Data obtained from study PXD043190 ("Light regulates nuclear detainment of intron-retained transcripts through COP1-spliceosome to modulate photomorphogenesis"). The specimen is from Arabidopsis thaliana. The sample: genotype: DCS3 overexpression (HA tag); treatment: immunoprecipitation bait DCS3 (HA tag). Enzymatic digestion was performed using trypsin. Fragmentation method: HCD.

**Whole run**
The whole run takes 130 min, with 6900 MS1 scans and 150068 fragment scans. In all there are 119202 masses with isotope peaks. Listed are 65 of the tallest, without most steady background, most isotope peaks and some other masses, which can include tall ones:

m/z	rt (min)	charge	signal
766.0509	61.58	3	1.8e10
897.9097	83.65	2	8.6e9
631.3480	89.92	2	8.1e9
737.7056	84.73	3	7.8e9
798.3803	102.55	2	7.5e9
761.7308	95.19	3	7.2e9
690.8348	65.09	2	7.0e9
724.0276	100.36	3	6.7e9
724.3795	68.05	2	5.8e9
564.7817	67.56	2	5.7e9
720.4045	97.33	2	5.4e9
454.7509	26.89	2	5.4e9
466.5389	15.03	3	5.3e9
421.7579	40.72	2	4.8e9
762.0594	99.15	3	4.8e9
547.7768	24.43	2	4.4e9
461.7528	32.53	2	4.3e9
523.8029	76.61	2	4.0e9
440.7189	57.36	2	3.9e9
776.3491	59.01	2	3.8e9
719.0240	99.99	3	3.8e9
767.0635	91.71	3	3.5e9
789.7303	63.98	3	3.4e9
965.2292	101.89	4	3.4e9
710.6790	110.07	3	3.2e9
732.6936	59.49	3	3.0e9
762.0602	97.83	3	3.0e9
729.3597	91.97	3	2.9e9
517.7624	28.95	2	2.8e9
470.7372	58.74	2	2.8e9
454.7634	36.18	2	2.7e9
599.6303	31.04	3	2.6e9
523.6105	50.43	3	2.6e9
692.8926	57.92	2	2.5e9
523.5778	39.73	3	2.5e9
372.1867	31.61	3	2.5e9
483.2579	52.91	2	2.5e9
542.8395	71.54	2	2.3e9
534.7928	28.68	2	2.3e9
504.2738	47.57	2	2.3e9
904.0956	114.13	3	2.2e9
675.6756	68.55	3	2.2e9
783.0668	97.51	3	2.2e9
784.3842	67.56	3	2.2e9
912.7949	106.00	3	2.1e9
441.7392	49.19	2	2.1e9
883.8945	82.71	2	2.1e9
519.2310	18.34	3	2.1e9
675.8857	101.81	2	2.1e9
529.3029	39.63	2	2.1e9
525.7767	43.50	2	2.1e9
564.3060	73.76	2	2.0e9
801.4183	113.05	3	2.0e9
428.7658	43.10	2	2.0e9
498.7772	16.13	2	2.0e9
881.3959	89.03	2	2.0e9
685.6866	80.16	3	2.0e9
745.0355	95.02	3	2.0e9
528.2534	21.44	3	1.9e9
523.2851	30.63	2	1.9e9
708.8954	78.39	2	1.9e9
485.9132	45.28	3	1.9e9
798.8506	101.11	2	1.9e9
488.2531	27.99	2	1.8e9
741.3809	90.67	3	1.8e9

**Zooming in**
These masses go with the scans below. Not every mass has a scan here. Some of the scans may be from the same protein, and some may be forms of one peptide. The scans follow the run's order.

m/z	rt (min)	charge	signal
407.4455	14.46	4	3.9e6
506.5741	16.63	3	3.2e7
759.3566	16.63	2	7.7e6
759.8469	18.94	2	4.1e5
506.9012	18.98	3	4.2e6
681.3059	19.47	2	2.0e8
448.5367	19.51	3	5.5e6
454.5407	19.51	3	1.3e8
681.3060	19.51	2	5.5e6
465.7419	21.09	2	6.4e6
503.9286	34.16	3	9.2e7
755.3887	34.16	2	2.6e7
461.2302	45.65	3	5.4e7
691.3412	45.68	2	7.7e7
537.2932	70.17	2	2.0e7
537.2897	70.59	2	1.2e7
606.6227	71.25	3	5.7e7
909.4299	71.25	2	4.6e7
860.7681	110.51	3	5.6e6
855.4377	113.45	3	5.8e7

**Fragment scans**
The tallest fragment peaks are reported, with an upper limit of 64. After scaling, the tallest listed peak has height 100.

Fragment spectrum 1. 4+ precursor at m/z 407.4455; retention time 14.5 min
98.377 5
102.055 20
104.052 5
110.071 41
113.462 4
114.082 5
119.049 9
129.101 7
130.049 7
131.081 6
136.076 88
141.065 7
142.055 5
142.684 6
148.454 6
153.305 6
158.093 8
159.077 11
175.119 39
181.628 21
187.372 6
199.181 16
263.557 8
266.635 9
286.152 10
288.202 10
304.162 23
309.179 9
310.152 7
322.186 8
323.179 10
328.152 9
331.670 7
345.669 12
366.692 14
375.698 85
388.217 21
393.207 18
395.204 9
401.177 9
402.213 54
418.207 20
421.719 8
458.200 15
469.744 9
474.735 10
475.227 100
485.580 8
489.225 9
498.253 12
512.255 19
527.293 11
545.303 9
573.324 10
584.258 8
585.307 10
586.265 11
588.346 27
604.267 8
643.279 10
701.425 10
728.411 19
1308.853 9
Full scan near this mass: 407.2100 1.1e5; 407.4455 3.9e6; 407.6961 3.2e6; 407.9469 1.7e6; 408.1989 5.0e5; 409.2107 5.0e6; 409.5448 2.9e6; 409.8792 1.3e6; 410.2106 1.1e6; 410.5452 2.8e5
Assigned peaks:
| m/z | ion |
|---|---|
| 175.119 | y1 +R |
| 304.162 | y2 +E |
| 418.207 | y3 +N |
| 475.227 | y4 +G |
| 604.267 | y5 +E |
| 395.204 | b3 +HKE |
| 266.635 | b4^2 +H |
| 323.179 | b5^2 +I |
| 366.692 | b6^2 +S |
| 402.213 | b7^2 +A |
| 512.255 | b9^2 +YG |
| 158.093 | y1-NH3 |
| 286.152 | y2-H2O |
| 401.177 | y3-NH3 |
| 458.200 | y4-NH3 |
| 586.265 | y5-H2O |
| 643.279 | y6-H2O |
| 393.207 | b7-H2O^2 |
| 474.735 | b8-H2O^2 |
| 131.081 | int. SA-CO |
| 141.065 | int. SA-H2O |
| 159.077 | int. SA |
| 102.055 | E immonium |
| 110.071 | H immonium |
| 136.076 | Y immonium |
Peptide call: HKEHISAYGEGNER
Match confidence: confident, 99%

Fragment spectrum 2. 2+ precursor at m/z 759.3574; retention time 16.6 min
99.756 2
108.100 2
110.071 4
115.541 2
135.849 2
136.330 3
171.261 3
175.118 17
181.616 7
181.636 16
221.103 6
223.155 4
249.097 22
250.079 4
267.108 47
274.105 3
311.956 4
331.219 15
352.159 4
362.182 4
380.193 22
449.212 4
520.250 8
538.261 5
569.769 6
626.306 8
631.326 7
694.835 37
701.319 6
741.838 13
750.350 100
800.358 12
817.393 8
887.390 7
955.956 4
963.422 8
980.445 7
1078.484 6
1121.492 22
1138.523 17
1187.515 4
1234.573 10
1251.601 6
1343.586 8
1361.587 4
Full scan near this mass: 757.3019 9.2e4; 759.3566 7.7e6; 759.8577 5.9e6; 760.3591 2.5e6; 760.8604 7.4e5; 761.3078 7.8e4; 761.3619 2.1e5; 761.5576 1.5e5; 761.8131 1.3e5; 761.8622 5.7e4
Assigned peaks:
| m/z | ion |
|---|---|
| 175.118 | y1 +R |
| 331.219 | y2 +R |
| 631.326 | y5 +GNE |
| 817.393 | y7 +GE |
| 980.445 | y8 +Y |
| 1138.523 | y10 +SA |
| 569.769 | y10^2 |
| 1251.601 | y11 +I |
| 626.306 | y11^2 |
| 694.835 | y12^2 +H |
| 267.108 | b2 +EH |
| 380.193 | b3 +I |
| 538.261 | b5 +SA |
| 701.319 | b6 +Y |
| 887.390 | b8 +GE |
| 1343.586 | b12 |
| 800.358 | y7-NH3 |
| 963.422 | y8-NH3 |
| 1121.492 | y10-NH3 |
| 1234.573 | y11-NH3 |
| 249.097 | b2-H2O |
| 362.182 | b3-H2O |
| 449.212 | b4-H2O |
| 520.250 | b5-H2O |
| 750.350 | prec-H2O^2 |
| 110.071 | H immonium |
Peptide call: EHISAYGEGNERR
Match confidence: confident, 99%

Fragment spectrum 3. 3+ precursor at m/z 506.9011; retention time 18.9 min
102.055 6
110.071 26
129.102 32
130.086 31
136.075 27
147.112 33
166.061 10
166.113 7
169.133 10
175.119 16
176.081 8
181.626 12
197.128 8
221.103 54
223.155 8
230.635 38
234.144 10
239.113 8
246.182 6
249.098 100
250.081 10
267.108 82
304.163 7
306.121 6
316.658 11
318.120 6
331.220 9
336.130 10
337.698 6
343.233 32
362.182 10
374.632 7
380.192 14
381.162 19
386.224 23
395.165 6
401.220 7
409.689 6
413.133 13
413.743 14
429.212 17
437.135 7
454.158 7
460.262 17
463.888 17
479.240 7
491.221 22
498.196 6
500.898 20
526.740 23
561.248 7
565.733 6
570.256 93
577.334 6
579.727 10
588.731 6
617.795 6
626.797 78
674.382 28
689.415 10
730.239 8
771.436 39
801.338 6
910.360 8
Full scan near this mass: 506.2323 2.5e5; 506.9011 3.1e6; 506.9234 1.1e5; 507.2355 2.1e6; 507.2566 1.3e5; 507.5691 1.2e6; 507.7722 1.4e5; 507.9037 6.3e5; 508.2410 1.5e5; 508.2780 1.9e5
Against scan 2, this peptide measures about 0.98 Da heavier. Shared peaks include that scan's b2, b3, y1 and y2. Shifted by that mass, divided by the ion's charge: scan 2's y10^2 to 570.256, y11^2 to 626.797.
Assigned peaks:
| m/z | ion |
|---|---|
| 175.119 | y1 +R |
| 331.220 | y2 +R |
| 166.113 | y2^2 |
| 460.262 | y3 +E |
| 230.635 | y3^2 |
| 316.658 | y5^2 +GN(deam) |
| 409.689 | y7^2 +GE |
| 491.221 | y8^2 +Y |
| 526.740 | y9^2 +A |
| 570.256 | y10^2 +S |
| 626.797 | y11^2 +I |
| 463.888 | y12^3 +H |
| 267.108 | b2 +EH |
| 380.192 | b3 +I |
| 561.248 | y10-H2O^2 |
| 617.795 | y11-H2O^2 |
| 249.098 | b2-H2O |
| 362.182 | b3-H2O |
| 102.055 | a1 |
| 239.113 | a2 |
| 500.898 | prec-H2O^3 |
| 110.071 | H immonium |
| 136.075 | Y immonium |
Peptide call: EHISAYGEGN(deam)ERR
Match confidence: confident, 99%

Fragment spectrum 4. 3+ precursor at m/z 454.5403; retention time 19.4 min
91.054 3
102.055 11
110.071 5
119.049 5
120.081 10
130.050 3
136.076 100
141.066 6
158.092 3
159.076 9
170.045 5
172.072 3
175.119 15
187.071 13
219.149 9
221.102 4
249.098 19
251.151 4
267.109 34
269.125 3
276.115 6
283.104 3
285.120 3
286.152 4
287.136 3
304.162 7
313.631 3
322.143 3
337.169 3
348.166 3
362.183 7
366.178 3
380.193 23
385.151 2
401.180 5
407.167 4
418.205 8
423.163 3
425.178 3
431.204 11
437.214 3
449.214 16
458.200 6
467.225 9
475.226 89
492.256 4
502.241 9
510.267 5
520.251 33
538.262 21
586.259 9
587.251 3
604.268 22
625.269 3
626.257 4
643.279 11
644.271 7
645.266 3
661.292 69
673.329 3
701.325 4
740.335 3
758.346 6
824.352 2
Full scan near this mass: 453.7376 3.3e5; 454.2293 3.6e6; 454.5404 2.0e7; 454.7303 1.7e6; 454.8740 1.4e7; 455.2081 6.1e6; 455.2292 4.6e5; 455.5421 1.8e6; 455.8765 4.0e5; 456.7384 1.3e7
Compared with scan 2, the neutral mass is about 156.10 Da lighter. The peaks in common include that scan's b2, b3, b5, b6 and y1. Shifted by that mass: scan 2's y5 to 475.226 (y4 here), y7 to 661.292 (y6 here), y8 to 824.352 (y7 here).
Assigned peaks:
| m/z | ion |
|---|---|
| 175.119 | y1 +R |
| 304.162 | y2 +E |
| 418.205 | y3 +N |
| 475.226 | y4 +G |
| 604.268 | y5 +E |
| 661.292 | y6 +G |
| 824.352 | y7 +Y |
| 267.109 | b2 +EH |
| 380.193 | b3 +I |
| 467.225 | b4 +S |
| 538.262 | b5 +A |
| 701.325 | b6 +Y |
| 758.346 | b7 +G |
| 158.092 | y1-NH3 |
| 286.152 | y2-H2O |
| 287.136 | y2-NH3 |
| 401.180 | y3-NH3 |
| 458.200 | y4-NH3 |
| 586.259 | y5-H2O |
| 643.279 | y6-H2O |
| 322.143 | y6-H2O^2 |
| 249.098 | b2-H2O |
| 362.183 | b3-H2O |
| 449.214 | b4-H2O |
| 520.251 | b5-H2O |
| 740.335 | b7-H2O |
| 102.055 | a1 |
| 510.267 | a5 |
| 673.329 | a6 |
| 141.066 | int. SA-H2O |
| 159.076 | int. SA |
| 172.072 | int. GN |
| 187.071 | int. GE |
| 251.151 | int. HI |
| 110.071 | H immonium |
| 136.076 | Y immonium |
Peptide call: EHISAYGEGNER
Match confidence: confident, 99%

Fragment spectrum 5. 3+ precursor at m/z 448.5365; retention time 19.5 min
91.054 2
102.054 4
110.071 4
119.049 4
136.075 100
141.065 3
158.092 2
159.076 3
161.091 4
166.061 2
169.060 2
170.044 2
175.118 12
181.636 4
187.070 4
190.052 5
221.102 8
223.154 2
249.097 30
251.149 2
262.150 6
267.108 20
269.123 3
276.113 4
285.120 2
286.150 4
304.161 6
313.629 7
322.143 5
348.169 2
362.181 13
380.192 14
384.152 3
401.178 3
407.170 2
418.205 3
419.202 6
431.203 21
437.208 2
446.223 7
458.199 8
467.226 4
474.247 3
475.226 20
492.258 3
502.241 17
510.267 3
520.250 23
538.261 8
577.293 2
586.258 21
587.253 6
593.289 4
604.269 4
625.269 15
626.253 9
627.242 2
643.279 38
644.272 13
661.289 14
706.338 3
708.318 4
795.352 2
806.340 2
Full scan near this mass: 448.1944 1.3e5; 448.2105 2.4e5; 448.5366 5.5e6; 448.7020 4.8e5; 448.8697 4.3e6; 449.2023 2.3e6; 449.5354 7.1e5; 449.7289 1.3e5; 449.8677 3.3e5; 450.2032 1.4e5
Assigned peaks: nothing assigned
Peptide call: no peptide assigned

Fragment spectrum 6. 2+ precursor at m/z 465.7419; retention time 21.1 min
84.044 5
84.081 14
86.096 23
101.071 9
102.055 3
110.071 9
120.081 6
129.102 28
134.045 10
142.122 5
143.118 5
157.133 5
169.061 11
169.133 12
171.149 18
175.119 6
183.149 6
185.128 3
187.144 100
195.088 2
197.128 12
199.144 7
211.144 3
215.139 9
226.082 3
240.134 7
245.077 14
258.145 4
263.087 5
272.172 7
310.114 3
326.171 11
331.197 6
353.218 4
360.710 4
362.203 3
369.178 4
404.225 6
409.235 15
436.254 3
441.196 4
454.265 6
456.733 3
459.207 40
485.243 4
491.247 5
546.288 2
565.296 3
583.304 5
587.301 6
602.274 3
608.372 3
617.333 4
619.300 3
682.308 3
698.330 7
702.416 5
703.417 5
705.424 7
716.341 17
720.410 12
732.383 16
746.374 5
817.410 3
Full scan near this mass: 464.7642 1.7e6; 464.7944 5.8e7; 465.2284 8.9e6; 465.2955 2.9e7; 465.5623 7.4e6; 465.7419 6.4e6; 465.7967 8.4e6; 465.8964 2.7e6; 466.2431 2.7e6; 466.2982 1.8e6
Assigned peaks:
| m/z | ion |
|---|---|
| 134.045 | y1 +D |
| 263.087 | y2 +E |
| 459.207 | y4 +PV |
| 587.301 | y5 +K |
| 716.341 | y6 +E |
| 215.139 | b2 +TI |
| 245.077 | y2-H2O |
| 441.196 | y4-H2O |
| 698.330 | y6-H2O |
| 197.128 | b2-H2O |
| 326.171 | b3-H2O |
| 454.265 | b4-H2O |
| 187.144 | a2 |
| 456.733 | prec-H2O^2 |
| 240.134 | int. EK-H2O |
| 258.145 | int. EK |
| 84.044 | E-H2O immonium |
| 84.081 | K-NH3 immonium |
| 86.096 | L/I immonium |
| 102.055 | E immonium |
Peptide call: TIEKPVED
Match confidence: confident, 99%

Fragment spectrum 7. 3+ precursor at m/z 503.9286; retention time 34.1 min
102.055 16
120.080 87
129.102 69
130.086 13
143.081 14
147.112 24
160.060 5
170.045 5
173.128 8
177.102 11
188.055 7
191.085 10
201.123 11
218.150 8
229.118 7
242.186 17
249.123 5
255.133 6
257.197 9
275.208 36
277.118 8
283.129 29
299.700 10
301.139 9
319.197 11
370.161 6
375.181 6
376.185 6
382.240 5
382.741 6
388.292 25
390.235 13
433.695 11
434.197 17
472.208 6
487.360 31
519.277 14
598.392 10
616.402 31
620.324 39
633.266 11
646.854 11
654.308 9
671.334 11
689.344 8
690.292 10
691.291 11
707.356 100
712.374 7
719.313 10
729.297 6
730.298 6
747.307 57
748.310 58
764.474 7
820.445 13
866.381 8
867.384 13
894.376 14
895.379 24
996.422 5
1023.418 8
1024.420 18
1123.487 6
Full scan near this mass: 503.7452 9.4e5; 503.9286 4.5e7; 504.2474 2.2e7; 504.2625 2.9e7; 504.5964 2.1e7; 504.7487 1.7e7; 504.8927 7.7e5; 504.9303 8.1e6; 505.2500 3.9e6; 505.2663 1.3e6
Assigned peaks:
| m/z | ion |
|---|---|
| 147.112 | y1 +K |
| 275.208 | y2 +K |
| 388.292 | y3 +I |
| 487.360 | y4 +V |
| 616.402 | y5 +E |
| 382.240 | y6^2 +F |
| 375.181 | b3 +SMR |
| 633.266 | b5 +EE |
| 690.292 | b6 +G |
| 747.307 | b7 +G |
| 894.376 | b8 +F |
| 1023.418 | b9 +E |
| 129.102 | y1-H2O |
| 130.086 | y1-NH3 |
| 257.197 | y2-H2O |
| 598.392 | y5-H2O |
| 299.700 | y5-H2O^2 |
| 729.297 | b7-H2O |
| 191.085 | a2 |
| 719.313 | a7 |
| 866.381 | a8 |
| 376.185 | int. FEV |
| 102.055 | E immonium |
| 120.080 | F immonium |
Peptide call: SMREEGGFEVIKK
Match confidence: confident, 99%

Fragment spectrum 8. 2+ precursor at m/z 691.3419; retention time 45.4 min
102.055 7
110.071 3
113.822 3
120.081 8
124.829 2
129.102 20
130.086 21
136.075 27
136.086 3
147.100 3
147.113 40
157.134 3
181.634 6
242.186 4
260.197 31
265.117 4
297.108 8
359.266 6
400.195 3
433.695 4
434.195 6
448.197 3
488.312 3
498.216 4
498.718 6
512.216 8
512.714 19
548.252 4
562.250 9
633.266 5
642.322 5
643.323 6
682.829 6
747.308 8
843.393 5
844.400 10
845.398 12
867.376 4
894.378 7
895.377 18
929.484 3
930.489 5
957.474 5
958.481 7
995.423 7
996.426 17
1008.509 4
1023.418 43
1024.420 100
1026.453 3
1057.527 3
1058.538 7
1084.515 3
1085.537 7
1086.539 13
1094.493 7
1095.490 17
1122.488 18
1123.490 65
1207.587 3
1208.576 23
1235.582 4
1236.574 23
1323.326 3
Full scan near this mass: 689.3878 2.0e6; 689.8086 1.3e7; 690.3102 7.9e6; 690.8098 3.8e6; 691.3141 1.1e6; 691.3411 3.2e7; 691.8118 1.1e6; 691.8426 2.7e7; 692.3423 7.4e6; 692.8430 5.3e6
Against scan 7, this peptide measures about 128.09 Da lighter. Recurring here: that scan's b5, b7, b8, b9 and y1. Moved by the same mass: that scan's y3 to 260.197 (y2 here), y4 to 359.266 (y3 here), y5 to 488.312 (y4 here).
Assigned peaks:
| m/z | ion |
|---|---|
| 147.113 | y1 +K |
| 260.197 | y2 +I |
| 359.266 | y3 +V |
| 488.312 | y4 +E |
| 633.266 | b5 |
| 747.308 | b7 +GG |
| 894.378 | b8 +F |
| 1023.418 | b9 +E |
| 512.216 | b9^2 |
| 1122.488 | b10 +V |
| 1235.582 | b11 +I |
| 129.102 | y1-H2O |
| 130.086 | y1-NH3 |
| 242.186 | y2-H2O |
| 995.423 | a9 |
| 1094.493 | a10 |
| 682.829 | prec-NH3^2 |
| 102.055 | E immonium |
| 120.081 | F immonium |
Peptide call: SMREEGGFEVIK
Match confidence: confident, 99%

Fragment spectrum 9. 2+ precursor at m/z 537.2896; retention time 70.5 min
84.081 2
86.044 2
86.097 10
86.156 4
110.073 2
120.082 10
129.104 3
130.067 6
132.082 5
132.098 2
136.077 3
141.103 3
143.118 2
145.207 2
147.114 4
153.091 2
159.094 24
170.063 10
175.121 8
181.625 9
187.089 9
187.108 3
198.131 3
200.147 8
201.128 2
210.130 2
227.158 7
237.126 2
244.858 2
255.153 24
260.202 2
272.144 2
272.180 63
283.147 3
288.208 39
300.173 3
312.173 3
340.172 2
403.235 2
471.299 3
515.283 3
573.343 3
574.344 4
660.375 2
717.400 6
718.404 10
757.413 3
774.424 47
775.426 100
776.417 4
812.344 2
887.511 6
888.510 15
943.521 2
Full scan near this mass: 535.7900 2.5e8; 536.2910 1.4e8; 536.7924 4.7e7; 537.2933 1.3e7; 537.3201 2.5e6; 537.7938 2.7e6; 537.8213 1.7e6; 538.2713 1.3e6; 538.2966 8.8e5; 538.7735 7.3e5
Assigned peaks:
| m/z | ion |
|---|---|
| 175.121 | y1 +R |
| 288.208 | y2 +L |
| 403.235 | y3 +D |
| 573.343 | y5 +GI |
| 660.375 | y6 +S |
| 717.400 | y7 +G |
| 774.424 | y8 +G |
| 887.511 | y9 +I |
| 300.173 | b2 +WI |
| 272.180 | a2 |
| 86.097 | L/I immonium |
| 159.094 | W immonium |
Peptide call: WIGGSGIDLR
Match confidence: confident, 99%

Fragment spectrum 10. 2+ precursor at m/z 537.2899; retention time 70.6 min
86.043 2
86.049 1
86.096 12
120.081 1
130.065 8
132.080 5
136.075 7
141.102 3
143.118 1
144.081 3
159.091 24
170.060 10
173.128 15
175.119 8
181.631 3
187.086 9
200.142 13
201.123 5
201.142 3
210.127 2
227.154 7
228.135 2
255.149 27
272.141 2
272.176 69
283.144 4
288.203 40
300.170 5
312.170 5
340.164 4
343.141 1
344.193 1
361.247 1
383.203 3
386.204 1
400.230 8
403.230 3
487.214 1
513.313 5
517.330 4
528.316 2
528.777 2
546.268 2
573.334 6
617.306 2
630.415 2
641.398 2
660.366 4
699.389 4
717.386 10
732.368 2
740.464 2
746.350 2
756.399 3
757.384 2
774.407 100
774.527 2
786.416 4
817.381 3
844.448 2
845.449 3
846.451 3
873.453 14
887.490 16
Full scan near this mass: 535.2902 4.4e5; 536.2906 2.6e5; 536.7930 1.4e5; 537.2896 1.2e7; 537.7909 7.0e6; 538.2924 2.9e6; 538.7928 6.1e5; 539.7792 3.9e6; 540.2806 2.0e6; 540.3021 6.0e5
Same precursor as scan 9 and at about the same time. Recurring here: scan 9's b2, y1, y2, y3, y5, y6, y7 and y8.
Assigned peaks:
| m/z | ion |
|---|---|
| 175.119 | y1 +R |
| 288.203 | y2 +L |
| 403.230 | y3 +D |
| 573.334 | y5 +GI |
| 660.366 | y6 +S |
| 717.386 | y7 +G |
| 774.407 | y8 +G |
| 887.490 | y9 +I |
| 300.170 | b2 +WI |
| 386.204 | y3-NH3 |
| 756.399 | y8-H2O |
| 757.384 | y8-NH3 |
| 272.176 | a2 |
| 528.777 | prec-NH3^2 |
| 228.135 | int. IGG |
| 86.096 | L/I immonium |
| 159.091 | W immonium |
Peptide call: WIGGSGIDLR
Match confidence: confident, 99%

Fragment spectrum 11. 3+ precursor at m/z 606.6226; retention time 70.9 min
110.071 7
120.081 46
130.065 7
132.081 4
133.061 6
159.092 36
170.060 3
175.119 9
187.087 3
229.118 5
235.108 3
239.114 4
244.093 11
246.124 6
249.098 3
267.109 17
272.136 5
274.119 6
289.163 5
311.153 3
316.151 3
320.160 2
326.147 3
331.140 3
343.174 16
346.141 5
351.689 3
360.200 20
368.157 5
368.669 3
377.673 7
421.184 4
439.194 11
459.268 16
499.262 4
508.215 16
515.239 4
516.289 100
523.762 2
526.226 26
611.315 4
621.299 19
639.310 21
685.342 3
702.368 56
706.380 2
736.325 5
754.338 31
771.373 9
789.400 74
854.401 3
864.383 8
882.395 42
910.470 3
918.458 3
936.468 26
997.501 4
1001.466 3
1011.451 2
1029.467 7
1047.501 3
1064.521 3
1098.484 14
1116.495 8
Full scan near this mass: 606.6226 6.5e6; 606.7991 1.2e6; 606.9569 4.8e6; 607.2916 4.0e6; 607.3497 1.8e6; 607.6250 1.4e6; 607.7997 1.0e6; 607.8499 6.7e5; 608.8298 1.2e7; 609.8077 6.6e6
Assigned peaks:
| m/z | ion |
|---|---|
| 175.119 | y1 +R |
| 289.163 | y2 +N |
| 360.200 | y3 +A |
| 459.268 | y4 +V |
| 516.289 | y5 +G |
| 702.368 | y6 +W |
| 351.689 | y6^2 |
| 789.400 | y7 +S |
| 936.468 | y8 +F |
| 1064.521 | y9 +Q |
| 267.109 | b2 +HE |
| 368.157 | b3 +T |
| 439.194 | b4 +A |
| 526.226 | b5 +S |
| 639.310 | b6 +I |
| 320.160 | b6^2 |
| 754.338 | b7 +D |
| 377.673 | b7^2 |
| 882.395 | b8 +Q |
| 1029.467 | b9 +F |
| 515.239 | b9^2 |
| 1116.495 | b10 +S |
| 272.136 | y2-NH3 |
| 343.174 | y3-NH3 |
| 499.262 | y5-NH3 |
| 685.342 | y6-NH3 |
| 918.458 | y8-H2O |
| 1047.501 | y9-NH3 |
| 523.762 | y9-H2O^2 |
| 249.098 | b2-H2O |
| 421.184 | b4-H2O |
| 508.215 | b5-H2O |
| 621.299 | b6-H2O |
| 311.153 | b6-H2O^2 |
| 736.325 | b7-H2O |
| 368.669 | b7-H2O^2 |
| 864.383 | b8-H2O |
| 1011.451 | b9-H2O |
| 1098.484 | b10-H2O |
| 239.114 | a2 |
| 611.315 | a6 |
| 854.401 | a8 |
| 1001.466 | a9 |
| 229.118 | int. ID |
| 235.108 | int. FS |
| 244.093 | int. DQ |
| 246.124 | int. SW-CO |
| 274.119 | int. SW |
| 316.151 | int. SID |
| 331.140 | int. SWG |
| 110.071 | H immonium |
| 120.081 | F immonium |
| 159.092 | W immonium |
Peptide call: HETASIDQFSWGVANR
Match confidence: confident, 99%

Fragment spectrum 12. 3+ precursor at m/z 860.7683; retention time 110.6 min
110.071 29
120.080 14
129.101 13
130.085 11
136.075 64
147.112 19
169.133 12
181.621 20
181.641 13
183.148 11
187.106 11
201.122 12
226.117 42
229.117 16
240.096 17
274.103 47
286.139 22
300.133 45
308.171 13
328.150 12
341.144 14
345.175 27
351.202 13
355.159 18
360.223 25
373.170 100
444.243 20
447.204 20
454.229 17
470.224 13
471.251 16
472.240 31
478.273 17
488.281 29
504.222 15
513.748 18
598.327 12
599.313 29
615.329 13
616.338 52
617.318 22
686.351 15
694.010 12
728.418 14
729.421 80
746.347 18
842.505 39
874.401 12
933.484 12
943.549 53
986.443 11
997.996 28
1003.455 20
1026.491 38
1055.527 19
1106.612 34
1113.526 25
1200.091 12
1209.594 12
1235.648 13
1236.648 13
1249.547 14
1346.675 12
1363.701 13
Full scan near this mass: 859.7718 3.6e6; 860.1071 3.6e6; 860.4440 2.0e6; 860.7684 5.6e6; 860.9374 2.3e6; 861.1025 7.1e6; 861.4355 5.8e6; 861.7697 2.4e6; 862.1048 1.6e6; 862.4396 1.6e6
Assigned peaks:
| m/z | ion |
|---|---|
| 147.112 | y1 +K |
| 360.223 | y3 +NV |
| 488.281 | y4 +Q |
| 616.338 | y5 +Q |
| 729.421 | y6 +L |
| 842.505 | y7 +L |
| 943.549 | y8 +T |
| 1106.612 | y9 +Y |
| 1235.648 | y10 +E |
| 1363.701 | y11 +Q |
| 187.106 | b2 +VS |
| 373.170 | b4 +GE |
| 472.240 | b5 +V |
| 129.101 | y1-H2O |
| 130.085 | y1-NH3 |
| 471.251 | y4-NH3 |
| 599.313 | y5-NH3 |
| 1346.675 | y11-NH3 |
| 997.996 | y16-NH3^2 |
| 226.117 | b3-H2O |
| 355.159 | b4-H2O |
| 454.229 | b5-H2O |
| 345.175 | a4 |
| 444.243 | a5 |
| 201.122 | int. EV-CO |
| 229.117 | int. EV |
| 274.103 | int. SGE |
| 286.139 | int. GEV |
| 300.133 | int. PW(ox) |
| 447.204 | int. PW(ox)F |
| 504.222 | int. PW(ox)FG |
| 746.347 | int. PW(ox)FGIE |
| 120.080 | F immonium |
| 136.075 | Y immonium |
| 1236.648 | y10 M+1 |
Peptide call: VSGEVPW(ox)FGIEQEYTLLQQNVK
Match confidence: likely, 65%
Runners-up: other (unlikely, 35%)

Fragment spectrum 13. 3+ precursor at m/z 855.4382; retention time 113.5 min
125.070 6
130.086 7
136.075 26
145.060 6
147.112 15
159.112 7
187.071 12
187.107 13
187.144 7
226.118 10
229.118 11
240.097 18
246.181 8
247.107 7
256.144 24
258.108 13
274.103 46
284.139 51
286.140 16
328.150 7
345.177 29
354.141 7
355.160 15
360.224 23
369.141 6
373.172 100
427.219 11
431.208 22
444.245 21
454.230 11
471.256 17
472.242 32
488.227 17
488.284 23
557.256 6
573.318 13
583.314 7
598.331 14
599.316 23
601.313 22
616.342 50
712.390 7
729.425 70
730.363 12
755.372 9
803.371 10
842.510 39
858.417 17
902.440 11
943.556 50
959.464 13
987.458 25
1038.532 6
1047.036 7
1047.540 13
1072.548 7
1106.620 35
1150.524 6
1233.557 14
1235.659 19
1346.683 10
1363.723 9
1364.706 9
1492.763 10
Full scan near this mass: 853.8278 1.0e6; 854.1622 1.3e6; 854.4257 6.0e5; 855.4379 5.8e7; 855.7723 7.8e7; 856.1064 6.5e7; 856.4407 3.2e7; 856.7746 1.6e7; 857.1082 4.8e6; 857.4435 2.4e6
Assigned peaks:
| m/z | ion |
|---|---|
| 147.112 | y1 +K |
| 246.181 | y2 +V |
| 360.224 | y3 +N |
| 488.284 | y4 +Q |
| 616.342 | y5 +Q |
| 729.425 | y6 +L |
| 842.510 | y7 +L |
| 943.556 | y8 +T |
| 1106.620 | y9 +Y |
| 1235.659 | y10 +E |
| 1363.723 | y11 +Q |
| 1492.763 | y12 +E |
| 1047.036 | y17^2 |
| 187.107 | b2 +VS |
| 373.172 | b4 +GE |
| 472.242 | b5 +V |
| 755.372 | b7 +PW |
| 902.440 | b8 +F |
| 959.464 | b9 +G |
| 1072.548 | b10 +I |
| 130.086 | y1-NH3 |
| 471.256 | y4-NH3 |
| 599.316 | y5-NH3 |
| 1346.683 | y11-NH3 |
| 1038.532 | y17-NH3^2 |
| 226.118 | b3-H2O |
| 355.160 | b4-H2O |
| 454.230 | b5-H2O |
| 159.112 | a2 |
| 345.177 | a4 |
| 444.245 | a5 |
| 145.060 | int. SG |
| 187.071 | int. GE |
| 229.118 | int. EV |
| 240.097 | int. EQ-H2O |
| 256.144 | int. PW-CO |
| 258.108 | int. EQ |
| 274.103 | int. SGE |
| 284.139 | int. PW |
| 286.140 | int. GEV |
| 431.208 | int. PWF |
| 488.227 | int. PWFG |
| 601.313 | int. PWFGI |
| 136.075 | Y immonium |
| 1047.540 | y17^2 M+1 |
Peptide call: VSGEVPWFGIEQEYTLLQQNVK
Match confidence: confident, 99%

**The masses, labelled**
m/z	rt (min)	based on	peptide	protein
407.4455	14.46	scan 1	HKEHISAYGEGNER	GLN2 (or a close relative)
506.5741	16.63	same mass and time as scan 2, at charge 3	EHISAYGEGNERR	GLN2 (or a close relative)
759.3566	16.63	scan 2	EHISAYGEGNERR	GLN2 (or a close relative)
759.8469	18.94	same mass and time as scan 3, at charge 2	EHISAYGEGN(deam)ERR	GLN2 (or a close relative)
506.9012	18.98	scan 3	EHISAYGEGN(deam)ERR	GLN2 (or a close relative)
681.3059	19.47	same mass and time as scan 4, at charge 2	EHISAYGEGNER	GLN2 (or a close relative)
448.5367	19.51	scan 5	no label	-
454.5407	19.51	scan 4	EHISAYGEGNER	GLN2 (or a close relative)
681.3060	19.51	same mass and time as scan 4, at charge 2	EHISAYGEGNER	GLN2 (or a close relative)
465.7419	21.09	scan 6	TIEKPVED	GLN2
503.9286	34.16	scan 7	SMREEGGFEVIKK	GLN2
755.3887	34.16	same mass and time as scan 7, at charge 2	SMREEGGFEVIKK	GLN2
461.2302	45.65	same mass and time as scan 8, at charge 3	SMREEGGFEVIK	GLN2
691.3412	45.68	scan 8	SMREEGGFEVIK	GLN2
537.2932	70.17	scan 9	WIGGSGIDLR	GLN2
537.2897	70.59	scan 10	WIGGSGIDLR	GLN2
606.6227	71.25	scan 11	HETASIDQFSWGVANR	GLN2
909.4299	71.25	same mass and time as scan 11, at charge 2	HETASIDQFSWGVANR	GLN2
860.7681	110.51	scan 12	VSGEVPW(ox)FGIEQEYTLLQQNVK (uncertain)	GLN2, if the peptide is right
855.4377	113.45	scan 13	VSGEVPWFGIEQEYTLLQQNVK	GLN2

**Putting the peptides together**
- Scans 1, 2, 3, 4, 6, 7, 8, 9, 10, 11 and 13: 9 peptides of Glutamine synthetase, chloroplastic/mitochondrial (GLN2, Q43127). These scans cover residues 83-92, 97-104, 177-198, 314-326, 335-349 and 354-369 of its 430 residues. 3 of the peptides could also come from a close relative. Scan 12 may belong here too.